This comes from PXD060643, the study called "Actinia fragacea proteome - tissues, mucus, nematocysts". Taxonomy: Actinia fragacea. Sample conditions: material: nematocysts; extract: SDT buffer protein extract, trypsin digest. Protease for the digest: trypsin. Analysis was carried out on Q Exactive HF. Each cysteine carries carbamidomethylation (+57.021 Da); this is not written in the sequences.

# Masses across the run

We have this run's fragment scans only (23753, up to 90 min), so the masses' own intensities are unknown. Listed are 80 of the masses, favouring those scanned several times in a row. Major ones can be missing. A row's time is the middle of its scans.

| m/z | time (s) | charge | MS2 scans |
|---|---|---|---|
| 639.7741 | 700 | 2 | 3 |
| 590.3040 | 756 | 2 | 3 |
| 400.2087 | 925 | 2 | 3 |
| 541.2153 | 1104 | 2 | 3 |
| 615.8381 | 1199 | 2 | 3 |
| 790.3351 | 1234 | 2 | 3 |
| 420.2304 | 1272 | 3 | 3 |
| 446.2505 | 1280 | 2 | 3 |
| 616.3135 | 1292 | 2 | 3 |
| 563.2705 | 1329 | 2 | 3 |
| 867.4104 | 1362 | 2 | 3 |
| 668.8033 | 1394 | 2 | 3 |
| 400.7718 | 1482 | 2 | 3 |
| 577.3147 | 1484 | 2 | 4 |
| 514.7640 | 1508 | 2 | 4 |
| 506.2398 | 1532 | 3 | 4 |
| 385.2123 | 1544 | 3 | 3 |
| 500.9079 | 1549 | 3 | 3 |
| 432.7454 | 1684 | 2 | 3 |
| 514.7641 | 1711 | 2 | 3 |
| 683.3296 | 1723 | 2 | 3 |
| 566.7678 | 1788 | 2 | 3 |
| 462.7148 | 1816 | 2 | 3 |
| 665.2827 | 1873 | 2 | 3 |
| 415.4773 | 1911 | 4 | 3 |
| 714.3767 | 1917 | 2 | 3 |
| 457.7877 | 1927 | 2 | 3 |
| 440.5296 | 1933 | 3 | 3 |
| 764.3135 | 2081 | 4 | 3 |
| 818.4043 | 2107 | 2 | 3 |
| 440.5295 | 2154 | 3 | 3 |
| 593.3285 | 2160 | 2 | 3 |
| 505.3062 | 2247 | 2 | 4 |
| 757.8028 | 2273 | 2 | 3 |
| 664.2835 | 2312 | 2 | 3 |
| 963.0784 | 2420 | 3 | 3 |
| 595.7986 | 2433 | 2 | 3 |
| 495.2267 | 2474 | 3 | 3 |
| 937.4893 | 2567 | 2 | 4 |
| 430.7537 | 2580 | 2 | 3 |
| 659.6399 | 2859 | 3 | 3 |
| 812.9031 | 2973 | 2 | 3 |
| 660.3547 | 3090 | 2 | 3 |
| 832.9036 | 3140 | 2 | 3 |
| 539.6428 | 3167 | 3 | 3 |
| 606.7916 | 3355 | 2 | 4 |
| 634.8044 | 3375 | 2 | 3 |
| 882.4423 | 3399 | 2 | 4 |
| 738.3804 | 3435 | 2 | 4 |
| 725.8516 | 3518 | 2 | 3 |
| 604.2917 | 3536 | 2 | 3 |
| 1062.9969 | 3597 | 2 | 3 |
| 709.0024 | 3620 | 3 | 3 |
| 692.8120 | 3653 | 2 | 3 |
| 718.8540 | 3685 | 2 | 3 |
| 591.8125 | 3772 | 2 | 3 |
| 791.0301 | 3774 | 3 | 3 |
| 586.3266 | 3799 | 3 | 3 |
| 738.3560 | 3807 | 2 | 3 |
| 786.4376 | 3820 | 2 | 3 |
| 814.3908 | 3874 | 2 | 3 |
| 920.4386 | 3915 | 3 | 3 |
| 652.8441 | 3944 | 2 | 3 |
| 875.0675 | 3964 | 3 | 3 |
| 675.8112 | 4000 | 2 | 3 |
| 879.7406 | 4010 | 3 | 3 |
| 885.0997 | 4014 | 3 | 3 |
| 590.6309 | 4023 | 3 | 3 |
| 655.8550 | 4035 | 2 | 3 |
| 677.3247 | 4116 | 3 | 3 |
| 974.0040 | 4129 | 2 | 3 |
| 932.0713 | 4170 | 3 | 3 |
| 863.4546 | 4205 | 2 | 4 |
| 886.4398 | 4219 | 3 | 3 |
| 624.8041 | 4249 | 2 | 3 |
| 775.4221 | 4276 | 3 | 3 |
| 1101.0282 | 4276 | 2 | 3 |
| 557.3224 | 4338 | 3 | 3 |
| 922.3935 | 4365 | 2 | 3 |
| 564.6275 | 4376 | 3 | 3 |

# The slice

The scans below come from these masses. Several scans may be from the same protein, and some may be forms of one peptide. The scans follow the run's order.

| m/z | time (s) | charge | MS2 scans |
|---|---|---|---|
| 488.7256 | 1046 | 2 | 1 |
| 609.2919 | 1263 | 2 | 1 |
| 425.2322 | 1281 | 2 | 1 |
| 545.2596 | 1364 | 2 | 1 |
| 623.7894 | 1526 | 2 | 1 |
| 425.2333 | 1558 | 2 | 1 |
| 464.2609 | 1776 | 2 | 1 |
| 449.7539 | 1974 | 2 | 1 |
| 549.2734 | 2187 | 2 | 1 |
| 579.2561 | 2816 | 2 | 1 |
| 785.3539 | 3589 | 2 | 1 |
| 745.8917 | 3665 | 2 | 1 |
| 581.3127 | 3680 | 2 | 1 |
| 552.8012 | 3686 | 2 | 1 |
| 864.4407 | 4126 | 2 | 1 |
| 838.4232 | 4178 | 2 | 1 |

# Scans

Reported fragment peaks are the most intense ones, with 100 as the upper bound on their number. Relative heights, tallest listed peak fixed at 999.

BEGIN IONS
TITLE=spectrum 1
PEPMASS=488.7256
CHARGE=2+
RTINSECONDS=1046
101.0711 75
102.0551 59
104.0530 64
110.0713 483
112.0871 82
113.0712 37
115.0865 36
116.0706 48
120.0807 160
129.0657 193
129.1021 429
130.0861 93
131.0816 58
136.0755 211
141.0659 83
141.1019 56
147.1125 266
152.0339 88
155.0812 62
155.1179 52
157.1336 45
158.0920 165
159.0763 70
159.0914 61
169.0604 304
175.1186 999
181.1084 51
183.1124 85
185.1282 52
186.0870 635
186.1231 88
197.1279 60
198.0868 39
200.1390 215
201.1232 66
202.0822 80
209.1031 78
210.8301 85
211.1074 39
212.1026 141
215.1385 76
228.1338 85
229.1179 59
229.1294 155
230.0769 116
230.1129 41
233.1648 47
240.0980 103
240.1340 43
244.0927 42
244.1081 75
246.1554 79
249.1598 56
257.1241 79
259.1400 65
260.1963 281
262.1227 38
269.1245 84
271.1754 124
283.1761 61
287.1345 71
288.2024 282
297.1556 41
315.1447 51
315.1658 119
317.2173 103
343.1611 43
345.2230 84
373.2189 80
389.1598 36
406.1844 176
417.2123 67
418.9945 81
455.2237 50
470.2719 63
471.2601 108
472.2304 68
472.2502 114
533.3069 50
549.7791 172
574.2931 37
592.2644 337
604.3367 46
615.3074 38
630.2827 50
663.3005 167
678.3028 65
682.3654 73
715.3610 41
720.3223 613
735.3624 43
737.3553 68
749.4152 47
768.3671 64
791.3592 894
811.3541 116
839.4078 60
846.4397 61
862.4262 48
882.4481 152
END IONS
Hits:
#1 GQAGAWCAR | 99%
Source protein: Uncharacterized protein LOC116297801 (LOC116297801, A0A6P8I9V9, Actinia tenebrosa)
Annotated peaks: y1 +R 175.1186, y2 +A 246.1554, y3 +C 406.1844, y4 +W 592.2644, y5 +A 663.3005, y6 +G 720.3223, y7 +A 791.3592, b2 +GQ 186.0870, b3 +A 257.1241, y3-NH3 389.1598, b2-NH3 169.0604, b3-NH3 240.0980, a2 158.0920, a3 229.1294, internal-GAW 315.1447, Imm-Q 101.0711, Imm-R-NH3 112.0871, Imm-W 159.0914

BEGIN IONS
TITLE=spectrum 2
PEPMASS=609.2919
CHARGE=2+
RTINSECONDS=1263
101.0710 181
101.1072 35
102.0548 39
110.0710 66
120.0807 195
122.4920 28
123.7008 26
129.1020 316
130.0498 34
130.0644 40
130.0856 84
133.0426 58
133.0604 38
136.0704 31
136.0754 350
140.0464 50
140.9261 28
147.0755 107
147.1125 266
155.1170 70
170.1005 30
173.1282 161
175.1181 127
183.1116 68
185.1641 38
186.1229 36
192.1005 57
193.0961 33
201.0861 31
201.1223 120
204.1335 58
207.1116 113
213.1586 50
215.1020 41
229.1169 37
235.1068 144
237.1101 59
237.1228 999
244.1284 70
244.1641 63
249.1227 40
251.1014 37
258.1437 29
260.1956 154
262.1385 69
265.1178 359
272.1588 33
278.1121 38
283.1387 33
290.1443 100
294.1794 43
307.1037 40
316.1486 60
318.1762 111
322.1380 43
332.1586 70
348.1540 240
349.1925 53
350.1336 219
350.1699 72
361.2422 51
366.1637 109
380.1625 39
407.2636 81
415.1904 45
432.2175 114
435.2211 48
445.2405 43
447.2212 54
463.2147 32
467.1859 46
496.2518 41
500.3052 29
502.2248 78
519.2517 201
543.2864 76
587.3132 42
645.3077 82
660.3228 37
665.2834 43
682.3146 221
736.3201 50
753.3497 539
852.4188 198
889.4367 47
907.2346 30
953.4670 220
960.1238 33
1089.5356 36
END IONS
Hits:
#1 TYTVAYSNNGK | 99%
Source protein: Uncharacterized protein LOC116297801 (LOC116297801, A0A6P8I9V9, Actinia tenebrosa)
Annotated peaks: y1 +K 147.1125, y2 +G 204.1335, y3 +N 318.1762, y4 +N 432.2175, y5 +S 519.2517, y6 +Y 682.3146, y7 +A 753.3497, y8 +V 852.4188, y9 +T 953.4670, b2 +TY 265.1178, b3 +T 366.1637, y1-H2O 129.1020, y1-NH3 130.0856, y2-H2O 186.1229, y4-NH3 415.1904, y5-NH3 502.2248, y6-NH3 665.2834, y7-NH3 736.3201, b3-H2O 348.1540, b4-H2O 447.2212, a2 237.1228, internal-TV-CO 173.1282, internal-TV-H2O 183.1116, internal-TV 201.1223, internal-AY-CO 207.1116, internal-AY 235.1068, internal-YS 251.1014, internal-TVA 272.1588, internal-AYS 322.1380, internal-YTVA 435.2211, Imm-K 101.1072, Imm-Y 136.0754

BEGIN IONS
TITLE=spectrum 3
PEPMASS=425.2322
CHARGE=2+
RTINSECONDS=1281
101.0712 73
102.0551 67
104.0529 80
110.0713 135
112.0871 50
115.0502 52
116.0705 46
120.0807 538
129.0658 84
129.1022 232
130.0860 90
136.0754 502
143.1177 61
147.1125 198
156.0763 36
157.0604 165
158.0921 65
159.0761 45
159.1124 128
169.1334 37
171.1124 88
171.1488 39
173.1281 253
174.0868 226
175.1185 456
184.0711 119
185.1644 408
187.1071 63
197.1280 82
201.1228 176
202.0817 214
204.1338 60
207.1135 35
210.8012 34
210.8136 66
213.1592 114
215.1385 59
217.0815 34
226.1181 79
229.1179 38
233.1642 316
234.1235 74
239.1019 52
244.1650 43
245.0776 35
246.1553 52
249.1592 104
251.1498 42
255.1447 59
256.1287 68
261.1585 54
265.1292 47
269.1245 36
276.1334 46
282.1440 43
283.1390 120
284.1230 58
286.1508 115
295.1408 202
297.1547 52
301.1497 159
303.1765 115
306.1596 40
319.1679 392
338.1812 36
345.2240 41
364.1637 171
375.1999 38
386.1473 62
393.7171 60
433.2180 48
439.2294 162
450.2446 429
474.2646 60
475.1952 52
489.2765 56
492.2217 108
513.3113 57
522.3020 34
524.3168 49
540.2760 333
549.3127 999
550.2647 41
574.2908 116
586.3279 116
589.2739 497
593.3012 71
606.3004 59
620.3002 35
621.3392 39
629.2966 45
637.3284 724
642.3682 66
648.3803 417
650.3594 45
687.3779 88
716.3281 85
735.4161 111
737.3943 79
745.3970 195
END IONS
Hits:
#1 NSVVFQR | 99%
Source protein: Uncharacterized protein LOC116297801 (LOC116297801, A0A6P8I9V9, Actinia tenebrosa)
Annotated peaks: y1 +R 175.1185, y2 +Q 303.1765, y3 +F 450.2446, y4 +V 549.3127, y5 +V 648.3803, y6 +S 735.4161, b2 +NS 202.0817, b3 +V 301.1497, y1-NH3 158.0921, y2-NH3 286.1508, y3-NH3 433.2180, b2-H2O 184.0711, b3-H2O 283.1390, b3-NH3 284.1230, a2 174.0868, internal-VFQ 375.1999, Imm-Q 101.0712, Imm-R-NH3 112.0871, Imm-F 120.0807

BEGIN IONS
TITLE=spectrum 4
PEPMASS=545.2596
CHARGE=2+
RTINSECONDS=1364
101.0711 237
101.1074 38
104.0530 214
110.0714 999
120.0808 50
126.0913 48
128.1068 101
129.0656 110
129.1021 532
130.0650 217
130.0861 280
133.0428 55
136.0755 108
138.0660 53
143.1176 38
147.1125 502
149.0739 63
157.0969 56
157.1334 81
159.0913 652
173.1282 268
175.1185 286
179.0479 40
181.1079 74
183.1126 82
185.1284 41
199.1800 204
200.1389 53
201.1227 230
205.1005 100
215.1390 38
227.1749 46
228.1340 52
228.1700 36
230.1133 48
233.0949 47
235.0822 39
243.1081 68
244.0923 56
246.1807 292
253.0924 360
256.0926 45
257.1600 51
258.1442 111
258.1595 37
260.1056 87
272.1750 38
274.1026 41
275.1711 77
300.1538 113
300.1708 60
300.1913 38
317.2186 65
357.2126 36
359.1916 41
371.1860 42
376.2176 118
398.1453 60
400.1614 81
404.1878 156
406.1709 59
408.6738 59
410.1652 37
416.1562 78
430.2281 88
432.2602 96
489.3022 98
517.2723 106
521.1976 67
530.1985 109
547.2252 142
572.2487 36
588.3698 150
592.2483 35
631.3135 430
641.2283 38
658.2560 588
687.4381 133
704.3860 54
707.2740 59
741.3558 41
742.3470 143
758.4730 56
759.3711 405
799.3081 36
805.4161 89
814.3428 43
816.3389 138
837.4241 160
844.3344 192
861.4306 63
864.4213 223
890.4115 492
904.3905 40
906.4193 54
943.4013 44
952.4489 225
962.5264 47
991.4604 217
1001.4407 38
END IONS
Hits:
#1 HDYNQWVK | 99%
Source protein: Uncharacterized protein LOC116297801 (LOC116297801, A0A6P8I9V9, Actinia tenebrosa)
Annotated peaks: y1 +K 147.1125, y2 +V 246.1807, y3 +W 432.2602, y6 +YNQ 837.4241, y7 +D 952.4489, b2 +HD 253.0924, b3 +Y 416.1562, b4 +N 530.1985, b5 +Q 658.2560, b6 +W 844.3344, b7 +V 943.4013, y1-H2O 129.1021, y1-NH3 130.0861, y2-H2O 228.1700, b2-H2O 235.0822, b3-H2O 398.1453, b5-NH3 641.2283, a6 816.3389, internal-YNQ 406.1709, internal-DYNQ 521.1976, internal-YNQW 592.2483, Imm-Q 101.0711, Imm-K 101.1074, Imm-H 110.0714, Imm-Y 136.0755, Imm-W 159.0913
Likely interfering peptide: GADSAVVITQK, charge 2, m/z 544.80; its peaks: b2 129.0656, b3 244.0923, y2 275.1711, y3 376.2176, y4 489.3022, y5 588.3698, y6 687.4381, y7 758.4730

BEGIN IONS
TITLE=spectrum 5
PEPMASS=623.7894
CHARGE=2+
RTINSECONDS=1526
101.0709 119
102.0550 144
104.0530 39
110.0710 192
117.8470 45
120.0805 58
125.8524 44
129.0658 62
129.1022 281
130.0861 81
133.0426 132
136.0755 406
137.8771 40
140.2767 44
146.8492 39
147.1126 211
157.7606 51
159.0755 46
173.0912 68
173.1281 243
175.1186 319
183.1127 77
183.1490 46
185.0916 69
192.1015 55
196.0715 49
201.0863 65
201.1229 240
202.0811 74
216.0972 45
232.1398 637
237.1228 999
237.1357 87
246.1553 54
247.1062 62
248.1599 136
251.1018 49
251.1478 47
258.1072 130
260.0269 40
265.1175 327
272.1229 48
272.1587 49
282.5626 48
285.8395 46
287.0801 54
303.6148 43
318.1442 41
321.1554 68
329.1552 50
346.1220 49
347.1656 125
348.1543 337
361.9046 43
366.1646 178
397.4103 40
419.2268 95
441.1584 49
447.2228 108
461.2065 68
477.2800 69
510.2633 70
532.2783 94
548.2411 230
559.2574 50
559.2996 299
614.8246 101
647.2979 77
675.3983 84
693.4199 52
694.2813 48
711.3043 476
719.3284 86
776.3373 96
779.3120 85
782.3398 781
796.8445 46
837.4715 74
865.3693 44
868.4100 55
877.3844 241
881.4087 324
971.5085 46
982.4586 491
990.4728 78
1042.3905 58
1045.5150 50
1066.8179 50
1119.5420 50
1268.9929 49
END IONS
Hits:
#1 TYTVAYSNN[+0.9840]GR | 98%
Source protein: Uncharacterized protein LOC116297801 (LOC116297801, A0A6P8I9V9, Actinia tenebrosa)
Annotated peaks: y1 +R 175.1186, y2 +G 232.1398, y3 +N[+0.9840] 347.1656, y4 +N 461.2065, y5 +S 548.2411, y6 +Y 711.3043, y7 +A 782.3398, y8 +V 881.4087, y9 +T 982.4586, b2 +TY 265.1175, b3 +T 366.1646, y3-H2O 329.1552, y6-NH3 694.2813, b2-H2O 247.1062, b3-H2O 348.1543, b4-H2O 447.2228, a2 237.1228, internal-TV-CO 173.1281, internal-TV-H2O 183.1127, internal-TV 201.1229, internal-SN 202.0811, internal-YS 251.1018, internal-TVA 272.1587, Imm-Y 136.0755

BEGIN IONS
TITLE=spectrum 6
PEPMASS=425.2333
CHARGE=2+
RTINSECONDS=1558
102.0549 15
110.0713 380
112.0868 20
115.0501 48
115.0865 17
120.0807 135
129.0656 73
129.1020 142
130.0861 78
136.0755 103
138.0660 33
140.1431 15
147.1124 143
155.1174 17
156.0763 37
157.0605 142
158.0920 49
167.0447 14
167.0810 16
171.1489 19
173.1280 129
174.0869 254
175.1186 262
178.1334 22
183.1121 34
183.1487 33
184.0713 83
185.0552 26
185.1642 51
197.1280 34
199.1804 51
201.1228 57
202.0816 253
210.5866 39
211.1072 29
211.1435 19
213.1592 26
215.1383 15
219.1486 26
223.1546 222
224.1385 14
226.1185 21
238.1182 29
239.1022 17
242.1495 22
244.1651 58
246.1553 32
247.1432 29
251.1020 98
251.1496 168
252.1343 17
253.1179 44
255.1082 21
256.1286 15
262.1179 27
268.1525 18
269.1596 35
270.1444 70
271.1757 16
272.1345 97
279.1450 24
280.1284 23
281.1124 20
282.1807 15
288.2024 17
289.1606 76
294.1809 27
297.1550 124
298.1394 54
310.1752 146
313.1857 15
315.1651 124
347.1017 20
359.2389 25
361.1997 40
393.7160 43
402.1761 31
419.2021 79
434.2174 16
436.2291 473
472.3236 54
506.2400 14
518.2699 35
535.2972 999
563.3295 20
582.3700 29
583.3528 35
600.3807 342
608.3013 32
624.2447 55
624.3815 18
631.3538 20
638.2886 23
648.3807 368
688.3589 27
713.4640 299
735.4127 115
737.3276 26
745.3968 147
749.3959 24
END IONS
Hits:
#1 NSIVFNR | 99%
Source protein: Uncharacterized protein LOC116297801 (LOC116297801, A0A6P8I9V9, Actinia tenebrosa)
Annotated peaks: y1 +R 175.1186, y2 +N 289.1606, y3 +F 436.2291, y4 +V 535.2972, y4++ 268.1525, y5 +I 648.3807, y6 +S 735.4127, b2 +NS 202.0816, b3 +I 315.1651, y1-NH3 158.0920, y2-NH3 272.1345, y3-NH3 419.2021, y4-NH3 518.2699, y5-NH3 631.3538, b2-H2O 184.0713, b2-NH3 185.0552, b3-H2O 297.1550, b3-NH3 298.1394, a2 174.0869, internal-SI-CO 173.1280, internal-SI-H2O 183.1121, internal-IV-CO 185.1642, internal-SI 201.1228, internal-IV 213.1592, internal-VF-CO 219.1486, internal-VF 247.1432, internal-FN 262.1179, Imm-R-NH3 112.0868, Imm-F 120.0807

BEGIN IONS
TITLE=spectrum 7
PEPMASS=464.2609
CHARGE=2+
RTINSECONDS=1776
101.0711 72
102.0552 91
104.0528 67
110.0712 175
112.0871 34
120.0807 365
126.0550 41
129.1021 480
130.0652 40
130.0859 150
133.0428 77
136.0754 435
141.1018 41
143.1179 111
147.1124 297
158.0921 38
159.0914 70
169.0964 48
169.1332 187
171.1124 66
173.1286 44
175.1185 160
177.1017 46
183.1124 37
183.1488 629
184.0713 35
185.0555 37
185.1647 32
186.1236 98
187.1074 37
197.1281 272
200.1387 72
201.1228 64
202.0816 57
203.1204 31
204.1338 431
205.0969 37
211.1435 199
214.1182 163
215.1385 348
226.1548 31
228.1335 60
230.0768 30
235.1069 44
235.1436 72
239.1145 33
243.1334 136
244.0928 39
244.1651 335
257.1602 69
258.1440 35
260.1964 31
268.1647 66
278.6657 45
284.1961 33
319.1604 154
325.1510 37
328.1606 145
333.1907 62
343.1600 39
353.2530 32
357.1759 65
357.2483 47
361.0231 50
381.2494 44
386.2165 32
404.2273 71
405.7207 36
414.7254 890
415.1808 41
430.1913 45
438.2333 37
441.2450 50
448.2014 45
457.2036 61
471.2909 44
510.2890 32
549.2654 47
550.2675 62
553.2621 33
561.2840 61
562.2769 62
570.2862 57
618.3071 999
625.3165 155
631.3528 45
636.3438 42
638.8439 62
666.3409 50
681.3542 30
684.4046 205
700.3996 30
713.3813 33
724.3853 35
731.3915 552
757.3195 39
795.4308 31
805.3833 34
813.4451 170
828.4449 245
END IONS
Hits:
#1 VPIGLEDGK | 99%
Source protein: Uncharacterized protein LOC116297801 (LOC116297801, A0A6P8I9V9, Actinia tenebrosa)
Annotated peaks: y1 +K 147.1124, y2 +G 204.1338, y3 +D 319.1604, y4 +E 448.2014, y5 +L 561.2840, y6 +G 618.3071, y7 +I 731.3915, y8 +P 828.4449, y8++ 414.7254, b2 +VP 197.1281, b7 724.3853, y1-H2O 129.1021, y1-NH3 130.0859, y2-H2O 186.1236, y2-NH3 187.1074, y4-H2O 430.1913, y7-H2O 713.3813, y8-H2O++ 405.7207, a2 169.1332, internal-PIG 268.1647, internal-IGL 284.1961, internal-PIGL 381.2494, internal-GLED 415.1808, internal-PIGLE 510.2890, internal-PIGLED 625.3165, Imm-E 102.0552

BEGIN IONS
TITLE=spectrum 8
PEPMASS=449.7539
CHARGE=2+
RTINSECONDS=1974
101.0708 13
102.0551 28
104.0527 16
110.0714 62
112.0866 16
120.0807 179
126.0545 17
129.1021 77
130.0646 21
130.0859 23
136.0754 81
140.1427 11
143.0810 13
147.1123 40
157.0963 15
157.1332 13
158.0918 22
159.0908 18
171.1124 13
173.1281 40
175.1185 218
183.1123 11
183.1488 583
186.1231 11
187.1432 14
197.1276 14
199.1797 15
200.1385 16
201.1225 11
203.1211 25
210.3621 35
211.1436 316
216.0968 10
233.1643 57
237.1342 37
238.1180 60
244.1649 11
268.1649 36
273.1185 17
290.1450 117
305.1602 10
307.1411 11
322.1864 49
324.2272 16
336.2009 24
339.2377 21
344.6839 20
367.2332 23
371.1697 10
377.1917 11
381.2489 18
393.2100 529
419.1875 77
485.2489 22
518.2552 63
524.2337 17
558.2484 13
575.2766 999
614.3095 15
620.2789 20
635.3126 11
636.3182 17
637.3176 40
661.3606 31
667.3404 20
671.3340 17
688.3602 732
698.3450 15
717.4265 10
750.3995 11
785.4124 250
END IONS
Hits:
#1 LPLGVEDR | 99%
Source protein: Uncharacterized protein LOC116297801 (LOC116297801, A0A6P8I9V9, Actinia tenebrosa)
Annotated peaks: y1 +R 175.1185, y2 +D 290.1450, y3 +E 419.1875, y4 +V 518.2552, y5 +G 575.2766, y6 +L 688.3602, y6++ 344.6839, y7 +P 785.4124, y7++ 393.2100, b2 +LP 211.1436, b3 +L 324.2272, b4 +G 381.2489, y1-NH3 158.0918, y2-NH3 273.1185, y5-NH3 558.2484, y6-NH3 671.3340, a2 183.1488, internal-GV-CO 129.1021, internal-GV 157.0963, internal-LG 171.1124, internal-PLG 268.1649, internal-PLGV 367.2332, Imm-E 102.0551, Imm-R-NH3 112.0866

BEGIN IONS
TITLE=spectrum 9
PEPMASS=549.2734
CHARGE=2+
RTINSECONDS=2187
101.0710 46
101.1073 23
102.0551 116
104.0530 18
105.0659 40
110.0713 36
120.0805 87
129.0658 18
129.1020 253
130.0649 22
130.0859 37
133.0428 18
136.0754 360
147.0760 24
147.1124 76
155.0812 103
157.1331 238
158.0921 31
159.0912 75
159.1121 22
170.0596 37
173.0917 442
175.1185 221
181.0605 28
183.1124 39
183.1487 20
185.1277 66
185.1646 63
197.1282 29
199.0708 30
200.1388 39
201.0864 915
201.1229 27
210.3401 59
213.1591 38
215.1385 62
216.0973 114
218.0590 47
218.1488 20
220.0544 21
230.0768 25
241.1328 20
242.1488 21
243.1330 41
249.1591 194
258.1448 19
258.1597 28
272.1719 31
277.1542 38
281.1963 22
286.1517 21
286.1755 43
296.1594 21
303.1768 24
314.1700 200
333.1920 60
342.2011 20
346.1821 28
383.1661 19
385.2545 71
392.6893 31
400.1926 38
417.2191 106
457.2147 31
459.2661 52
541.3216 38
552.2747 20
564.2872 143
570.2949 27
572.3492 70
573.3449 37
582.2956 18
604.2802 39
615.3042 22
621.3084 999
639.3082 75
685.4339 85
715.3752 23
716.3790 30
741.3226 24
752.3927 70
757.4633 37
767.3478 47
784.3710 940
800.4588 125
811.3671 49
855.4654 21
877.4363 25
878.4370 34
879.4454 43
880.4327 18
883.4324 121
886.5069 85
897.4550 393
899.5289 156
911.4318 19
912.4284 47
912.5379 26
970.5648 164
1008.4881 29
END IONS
Hits:
#1 AELYGFNQR | 99%
Source protein: Uncharacterized protein LOC116297801 (LOC116297801, A0A6P8I9V9, Actinia tenebrosa)
Annotated peaks: y1 +R 175.1185, y2 +Q 303.1768, y3 +N 417.2191, y4 +F 564.2872, y5 +G 621.3084, y6 +Y 784.3710, y6++ 392.6893, y7 +L 897.4550, b2 +AE 201.0864, b3 +L 314.1700, y1-NH3 158.0921, y2-NH3 286.1517, y3-NH3 400.1926, y5-NH3 604.2802, y6-NH3 767.3478, y7-NH3 880.4327, y8-H2O 1008.4881, b3-H2O 296.1594, a2 173.0917, a3 286.1755, internal-EL-CO 215.1385, internal-EL 243.1330, internal-LY-CO 249.1591, internal-LY 277.1542, Imm-Q 101.0710, Imm-E 102.0551, Imm-F 120.0805, Imm-Y 136.0754

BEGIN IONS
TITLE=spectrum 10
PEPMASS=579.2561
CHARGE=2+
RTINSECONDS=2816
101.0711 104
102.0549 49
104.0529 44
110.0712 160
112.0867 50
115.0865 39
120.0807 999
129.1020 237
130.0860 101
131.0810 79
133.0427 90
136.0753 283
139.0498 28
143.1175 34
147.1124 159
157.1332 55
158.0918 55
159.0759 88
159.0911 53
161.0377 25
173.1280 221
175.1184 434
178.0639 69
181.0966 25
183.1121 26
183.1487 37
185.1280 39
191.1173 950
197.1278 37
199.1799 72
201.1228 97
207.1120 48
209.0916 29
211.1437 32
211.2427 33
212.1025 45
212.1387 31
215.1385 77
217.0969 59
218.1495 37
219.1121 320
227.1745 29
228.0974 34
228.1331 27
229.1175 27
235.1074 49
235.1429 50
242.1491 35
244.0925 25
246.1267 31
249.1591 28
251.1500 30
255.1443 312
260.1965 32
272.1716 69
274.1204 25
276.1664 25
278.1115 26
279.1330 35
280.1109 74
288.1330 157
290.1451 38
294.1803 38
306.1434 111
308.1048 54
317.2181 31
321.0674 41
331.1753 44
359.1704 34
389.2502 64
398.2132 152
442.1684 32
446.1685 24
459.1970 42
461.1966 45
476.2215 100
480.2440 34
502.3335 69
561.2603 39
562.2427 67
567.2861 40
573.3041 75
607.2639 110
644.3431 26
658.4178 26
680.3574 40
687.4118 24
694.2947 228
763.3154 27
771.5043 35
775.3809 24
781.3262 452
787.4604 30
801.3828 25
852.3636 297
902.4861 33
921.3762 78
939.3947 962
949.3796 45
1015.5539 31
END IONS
Hits:
#1 AFSASSMWDR | 99%
Source protein: Uncharacterized protein LOC116297801 (LOC116297801, A0A6P8I9V9, Actinia tenebrosa)
Annotated peaks: y1 +R 175.1184, y2 +D 290.1451, y3 +W 476.2215, y4 +M 607.2639, y5 +S 694.2947, y6 +S 781.3262, y7 +A 852.3636, y8 +S 939.3947, b2 +AF 219.1121, b3 +S 306.1434, y1-NH3 158.0918, y3-NH3 459.1970, y6-H2O 763.3154, y8-H2O 921.3762, y8-H2O++ 461.1966, b3-H2O 288.1330, b4-H2O 359.1704, a2 191.1173, internal-SA-CO 131.0810, internal-SA 159.0759, internal-FS-CO 207.1120, internal-FS-H2O 217.0969, internal-FS 235.1074, Imm-M 104.0529, Imm-R-NH3 112.0867, Imm-F 120.0807, Imm-W 159.0911

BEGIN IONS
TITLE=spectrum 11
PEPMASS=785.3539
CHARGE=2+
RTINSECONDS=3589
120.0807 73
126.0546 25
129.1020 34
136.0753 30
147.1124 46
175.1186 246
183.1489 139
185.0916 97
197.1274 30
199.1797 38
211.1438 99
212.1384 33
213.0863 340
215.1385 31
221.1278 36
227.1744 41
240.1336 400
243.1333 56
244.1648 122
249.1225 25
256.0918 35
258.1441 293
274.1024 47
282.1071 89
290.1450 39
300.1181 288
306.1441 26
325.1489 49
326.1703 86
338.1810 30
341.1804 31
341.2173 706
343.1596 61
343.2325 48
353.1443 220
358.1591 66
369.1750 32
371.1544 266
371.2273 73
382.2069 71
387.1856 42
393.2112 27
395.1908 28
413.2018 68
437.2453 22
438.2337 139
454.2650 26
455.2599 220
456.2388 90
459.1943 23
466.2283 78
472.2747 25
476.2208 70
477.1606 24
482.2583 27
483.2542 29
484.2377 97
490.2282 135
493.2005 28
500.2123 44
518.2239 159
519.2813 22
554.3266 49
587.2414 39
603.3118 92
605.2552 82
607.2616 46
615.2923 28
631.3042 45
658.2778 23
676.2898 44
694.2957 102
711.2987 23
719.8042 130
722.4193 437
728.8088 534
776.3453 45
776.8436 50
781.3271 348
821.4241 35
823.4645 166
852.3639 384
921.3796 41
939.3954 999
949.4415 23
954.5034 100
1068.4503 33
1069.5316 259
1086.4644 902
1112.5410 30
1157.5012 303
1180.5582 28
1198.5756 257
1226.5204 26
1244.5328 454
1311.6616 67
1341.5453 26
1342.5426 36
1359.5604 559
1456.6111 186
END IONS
Against scan 10, the neutral mass is about 412.20 Da heavier. Recurring here: scan 10's y1, y2, y3, y4, y5, y6, y7 and y8. Shifted by that mass: scan 10's b2 to 631.3042 (b6 here).
Hits:
#1 IPDSAFSASSMWDR | 99%
Source protein: Uncharacterized protein LOC116297801 (LOC116297801, A0A6P8I9V9, Actinia tenebrosa)
Annotated peaks: y1 +R 175.1186, y2 +D 290.1450, y3 +W 476.2208, y4 +M 607.2616, y5 +S 694.2957, y6 +S 781.3271, y7 +A 852.3639, y8 +S 939.3954, y9 +F 1086.4644, y10 +A 1157.5012, y11 +S 1244.5328, y12 +D 1359.5604, y13 +P 1456.6111, y13++ 728.8088, b2 +IP 211.1438, b3 +D 326.1703, b4 +S 413.2018, b5 +A 484.2377, b6 +F 631.3042, y3-NH3 459.1943, y5-H2O 676.2898, y8-H2O 921.3796, y9-H2O 1068.4503, y11-H2O 1226.5204, y12-H2O 1341.5453, y12-NH3 1342.5426, y13-H2O++ 719.8042, b4-H2O 395.1908, b5-H2O 466.2283, a2 183.1489, a6 603.3118, prec-H2O++ 776.3453, prec-NH3++ 776.8436, internal-PD-CO 185.0916, internal-PD 213.0863, internal-DSA-H2O 256.0918, internal-DSA 274.1024, internal-PDS-H2O 282.1071, internal-PDS 300.1181, internal-SAF 306.1441, internal-PDSA 371.1544, internal-PDSAF 518.2239, internal-PDSAFS 605.2552, Imm-F 120.0807

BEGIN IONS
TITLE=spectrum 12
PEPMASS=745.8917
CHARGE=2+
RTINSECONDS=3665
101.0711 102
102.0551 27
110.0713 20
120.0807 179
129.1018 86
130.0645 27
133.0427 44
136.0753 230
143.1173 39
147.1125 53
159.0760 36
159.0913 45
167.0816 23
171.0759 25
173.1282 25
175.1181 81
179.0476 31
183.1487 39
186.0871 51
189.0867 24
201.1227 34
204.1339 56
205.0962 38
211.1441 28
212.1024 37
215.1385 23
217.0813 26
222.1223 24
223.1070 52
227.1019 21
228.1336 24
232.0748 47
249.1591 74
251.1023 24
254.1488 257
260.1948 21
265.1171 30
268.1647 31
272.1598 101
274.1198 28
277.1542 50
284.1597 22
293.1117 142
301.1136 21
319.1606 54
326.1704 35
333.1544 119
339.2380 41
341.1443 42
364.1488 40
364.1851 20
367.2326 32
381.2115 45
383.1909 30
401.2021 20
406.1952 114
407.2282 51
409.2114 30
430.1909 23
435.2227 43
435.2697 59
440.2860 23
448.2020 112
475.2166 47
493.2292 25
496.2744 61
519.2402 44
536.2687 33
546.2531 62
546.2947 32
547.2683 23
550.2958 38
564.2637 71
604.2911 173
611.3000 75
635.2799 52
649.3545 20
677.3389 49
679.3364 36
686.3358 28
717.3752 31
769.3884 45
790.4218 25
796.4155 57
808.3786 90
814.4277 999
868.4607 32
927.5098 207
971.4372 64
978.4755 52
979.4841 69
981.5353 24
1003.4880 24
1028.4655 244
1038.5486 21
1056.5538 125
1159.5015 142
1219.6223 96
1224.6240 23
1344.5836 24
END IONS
Hits:
#1 ASLYEIPIGVEDGK | 99%
Source protein: Uncharacterized protein LOC116297801 (LOC116297801, A0A6P8I9V9, Actinia tenebrosa)
Annotated peaks: y1 +K 147.1125, y2 +G 204.1339, y3 +D 319.1606, y4 +E 448.2020, y5 +V 547.2683, y6 +G 604.2911, y7 +I 717.3752, y8 +P 814.4277, y9 +I 927.5098, y10 +E 1056.5538, y11 +Y 1219.6223, b2 +AS 159.0760, b3 +L 272.1598, b4 +Y 435.2227, b5 +E 564.2637, y1-H2O 129.1018, y4-H2O 430.1909, y8-H2O 796.4155, y10-H2O 1038.5486, b3-H2O 254.1488, b5-H2O 546.2531, a4 407.2282, a5 536.2687, internal-SL-CO 173.1282, internal-IP-CO 183.1487, internal-SL 201.1227, internal-IP 211.1441, internal-LY-CO 249.1591, internal-YE-CO 265.1171, internal-PIG 268.1647, internal-LY 277.1542, internal-YE 293.1117, internal-SLY 364.1851, internal-PIGV 367.2326, internal-LYE 406.1952, internal-SLYE 493.2292, internal-PIGVE 496.2744, internal-PIGVED 611.3000, Imm-E 102.0551, Imm-Y 136.0753

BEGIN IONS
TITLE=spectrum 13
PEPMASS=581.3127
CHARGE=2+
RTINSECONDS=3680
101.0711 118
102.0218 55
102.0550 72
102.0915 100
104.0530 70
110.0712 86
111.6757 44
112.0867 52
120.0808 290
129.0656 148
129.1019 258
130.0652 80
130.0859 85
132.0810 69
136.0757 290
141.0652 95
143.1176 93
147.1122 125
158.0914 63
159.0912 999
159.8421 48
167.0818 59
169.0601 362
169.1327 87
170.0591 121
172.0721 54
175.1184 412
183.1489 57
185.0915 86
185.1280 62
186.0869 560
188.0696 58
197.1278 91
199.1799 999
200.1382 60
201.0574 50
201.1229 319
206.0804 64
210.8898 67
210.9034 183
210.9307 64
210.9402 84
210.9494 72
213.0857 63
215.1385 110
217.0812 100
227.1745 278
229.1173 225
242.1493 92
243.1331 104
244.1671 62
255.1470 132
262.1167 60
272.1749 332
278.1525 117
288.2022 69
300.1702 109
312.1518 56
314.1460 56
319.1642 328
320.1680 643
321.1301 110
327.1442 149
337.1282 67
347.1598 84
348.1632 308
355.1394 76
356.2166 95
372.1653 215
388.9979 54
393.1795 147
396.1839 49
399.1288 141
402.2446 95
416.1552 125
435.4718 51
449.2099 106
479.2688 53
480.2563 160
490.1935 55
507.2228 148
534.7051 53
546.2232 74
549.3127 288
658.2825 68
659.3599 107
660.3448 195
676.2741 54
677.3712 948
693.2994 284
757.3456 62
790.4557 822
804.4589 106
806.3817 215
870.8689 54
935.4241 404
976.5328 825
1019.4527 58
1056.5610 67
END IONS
Hits:
#1 GQWIQFNLR | 99%
Source protein: Uncharacterized protein LOC116297801 (LOC116297801, A0A6P8I9V9, Actinia tenebrosa)
Annotated peaks: y1 +R 175.1184, y2 +L 288.2022, y3 +N 402.2446, y4 +F 549.3127, y5 +Q 677.3712, y6 +I 790.4557, y7 +W 976.5328, b2 +GQ 186.0869, b3 +W 372.1653, y5-NH3 660.3448, y7-NH3++ 480.2563, b2-NH3 169.0601, b3-NH3 355.1394, a2 158.0914, Imm-Q 101.0711, Imm-R-NH3 112.0867, Imm-F 120.0808, Imm-W 159.0912

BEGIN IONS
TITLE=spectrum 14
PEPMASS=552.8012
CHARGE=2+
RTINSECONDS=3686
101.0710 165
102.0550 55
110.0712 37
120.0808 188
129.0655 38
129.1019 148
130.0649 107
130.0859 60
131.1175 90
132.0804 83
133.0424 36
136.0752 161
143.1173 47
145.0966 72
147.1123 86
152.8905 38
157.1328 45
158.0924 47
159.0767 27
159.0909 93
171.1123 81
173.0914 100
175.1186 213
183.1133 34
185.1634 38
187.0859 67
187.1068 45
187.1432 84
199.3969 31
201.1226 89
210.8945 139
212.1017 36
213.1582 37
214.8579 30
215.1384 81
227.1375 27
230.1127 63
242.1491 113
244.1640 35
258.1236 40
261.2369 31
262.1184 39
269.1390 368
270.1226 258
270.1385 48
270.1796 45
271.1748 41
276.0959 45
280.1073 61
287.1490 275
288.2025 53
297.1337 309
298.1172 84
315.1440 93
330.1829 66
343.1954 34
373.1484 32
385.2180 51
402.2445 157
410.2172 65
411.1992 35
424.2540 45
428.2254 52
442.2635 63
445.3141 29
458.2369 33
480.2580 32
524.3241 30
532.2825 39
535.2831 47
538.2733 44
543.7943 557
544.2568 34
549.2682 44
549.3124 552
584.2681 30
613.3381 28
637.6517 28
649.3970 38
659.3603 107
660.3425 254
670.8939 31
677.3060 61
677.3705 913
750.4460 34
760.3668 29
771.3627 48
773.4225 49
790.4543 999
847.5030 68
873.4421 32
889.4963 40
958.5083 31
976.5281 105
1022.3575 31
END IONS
Against scan 13, the neutral mass is about 57.02 Da lighter. Shared peaks include that scan's y1, y2, y3, y4, y5, y6 and y7. Shifted by that mass: that scan's b3 to 315.1440 (b2 here).
Hits:
#1 QWIQFNLR | 99%
Source protein: Uncharacterized protein LOC116297801 (LOC116297801, A0A6P8I9V9, Actinia tenebrosa)
Annotated peaks: y1 +R 175.1186, y2 +L 288.2025, y3 +N 402.2445, y4 +F 549.3124, y5 +Q 677.3705, y6 +I 790.4543, y7 +W 976.5281, b2 +QW 315.1440, b3 +I 428.2254, y1-NH3 158.0924, y2-NH3 271.1748, y3-NH3 385.2180, y4-NH3 532.2825, y5-NH3 660.3425, y6-NH3 773.4225, y7-NH3++ 480.2580, b2-H2O 297.1337, b2-NH3 298.1172, b3-H2O 410.2172, b3-NH3 411.1992, b4-H2O 538.2733, a1 101.0710, a2 287.1490, prec-H2O++ 543.7943, internal-IQ 242.1491, internal-FN 262.1184, Imm-F 120.0808, Imm-W 159.0909

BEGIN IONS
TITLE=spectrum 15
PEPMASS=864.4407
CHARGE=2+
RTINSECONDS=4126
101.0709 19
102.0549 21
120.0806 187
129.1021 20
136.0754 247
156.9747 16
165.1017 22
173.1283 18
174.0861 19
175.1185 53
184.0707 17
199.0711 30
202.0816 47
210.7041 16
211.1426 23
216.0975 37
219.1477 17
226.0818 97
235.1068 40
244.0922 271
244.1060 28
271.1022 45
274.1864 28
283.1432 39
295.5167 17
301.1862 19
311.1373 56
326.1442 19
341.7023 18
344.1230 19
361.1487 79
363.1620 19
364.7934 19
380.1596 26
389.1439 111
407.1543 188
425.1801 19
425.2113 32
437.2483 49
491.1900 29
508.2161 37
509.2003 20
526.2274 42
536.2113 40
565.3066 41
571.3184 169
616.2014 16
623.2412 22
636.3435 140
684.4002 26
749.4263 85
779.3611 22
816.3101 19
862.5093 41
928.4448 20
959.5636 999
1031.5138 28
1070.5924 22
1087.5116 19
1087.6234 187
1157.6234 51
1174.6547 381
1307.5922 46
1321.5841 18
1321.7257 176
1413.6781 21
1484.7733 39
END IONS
Hits: none found

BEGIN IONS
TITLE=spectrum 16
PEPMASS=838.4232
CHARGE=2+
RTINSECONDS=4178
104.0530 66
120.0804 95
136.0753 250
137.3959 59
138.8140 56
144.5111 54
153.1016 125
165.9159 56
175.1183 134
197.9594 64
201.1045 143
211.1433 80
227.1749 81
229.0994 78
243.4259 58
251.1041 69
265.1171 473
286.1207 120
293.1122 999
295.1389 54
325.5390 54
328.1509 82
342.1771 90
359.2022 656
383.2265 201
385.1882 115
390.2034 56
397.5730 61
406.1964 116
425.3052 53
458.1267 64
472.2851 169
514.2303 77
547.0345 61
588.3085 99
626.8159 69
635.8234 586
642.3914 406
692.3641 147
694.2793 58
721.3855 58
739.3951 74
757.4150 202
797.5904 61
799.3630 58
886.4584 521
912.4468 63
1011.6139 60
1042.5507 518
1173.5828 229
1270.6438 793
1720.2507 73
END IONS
Hits:
#1 YELPMGVEDGLIPSR | 99%
Source protein: Uncharacterized protein LOC116297801 (LOC116297801, A0A6P8I9V9, Actinia tenebrosa)
Annotated peaks: y1 +R 175.1183, y3 +PS 359.2022, y4 +I 472.2851, y6 +GL 642.3914, y7 +D 757.4150, y8 +E 886.4584, y10 +GV 1042.5507, y11 +M 1173.5828, y12 +P 1270.6438, y12++ 635.8234, y13++ +L 692.3641, b2 +YE 293.1122, b3 +L 406.1964, y3-NH3 342.1771, y12-H2O++ 626.8159, a2 265.1171, internal-PM-CO 201.1045, internal-LP 211.1433, internal-LI 227.1749, internal-PM 229.0994, internal-PMG 286.1207, internal-PMGV 385.1882, internal-PMGVE 514.2303, Imm-M 104.0530, Imm-Y 136.0753

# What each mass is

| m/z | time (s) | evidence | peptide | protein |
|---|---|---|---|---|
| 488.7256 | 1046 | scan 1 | GQAGAWCAR | Uncharacterized protein LOC116297801 (A0A6P8I9V9) |
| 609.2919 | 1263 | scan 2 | TYTVAYSNNGK | Uncharacterized protein LOC116297801 (A0A6P8I9V9) |
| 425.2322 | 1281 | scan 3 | NSVVFQR | Uncharacterized protein LOC116297801 (A0A6P8I9V9) |
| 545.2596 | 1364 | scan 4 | HDYNQWVK | Uncharacterized protein LOC116297801 (A0A6P8I9V9) |
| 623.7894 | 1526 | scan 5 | TYTVAYSNN[+0.9840]GR | Uncharacterized protein LOC116297801 (A0A6P8I9V9) |
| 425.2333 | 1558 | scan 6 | NSIVFNR | Uncharacterized protein LOC116297801 (A0A6P8I9V9) |
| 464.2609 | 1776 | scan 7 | VPIGLEDGK | Uncharacterized protein LOC116297801 (A0A6P8I9V9) |
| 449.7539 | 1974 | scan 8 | LPLGVEDR | Uncharacterized protein LOC116297801 (A0A6P8I9V9) |
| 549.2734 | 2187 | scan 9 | AELYGFNQR | Uncharacterized protein LOC116297801 (A0A6P8I9V9) |
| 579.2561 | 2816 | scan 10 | AFSASSMWDR | Uncharacterized protein LOC116297801 (A0A6P8I9V9) |
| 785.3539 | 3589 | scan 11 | IPDSAFSASSMWDR | Uncharacterized protein LOC116297801 (A0A6P8I9V9) |
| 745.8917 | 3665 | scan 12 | ASLYEIPIGVEDGK | Uncharacterized protein LOC116297801 (A0A6P8I9V9) |
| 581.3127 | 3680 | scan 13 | GQWIQFNLR | Uncharacterized protein LOC116297801 (A0A6P8I9V9) |
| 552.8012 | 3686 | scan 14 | QWIQFNLR | Uncharacterized protein LOC116297801 (A0A6P8I9V9) |
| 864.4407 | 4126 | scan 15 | not assigned | - |
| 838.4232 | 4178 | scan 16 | YELPMGVEDGLIPSR | Uncharacterized protein LOC116297801 (A0A6P8I9V9) |

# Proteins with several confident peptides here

- Scans 1, 2, 3, 4, 5, 6, 7, 8, 9, 10, 11, 12, 13, 14 and 16: 15 peptides of Uncharacterized protein LOC116297801 (LOC116297801, A0A6P8I9V9, Actinia tenebrosa). These scans cover residues 1123-1130, 1160-1168, 1195-1202, 1332-1340, 1431-1444, 1757-1770, 2046-2054, 2139-2149, 2684-2698, 3110-3116, 3310-3318, 3391-3401 and 3738-3744 of its 6219 residues.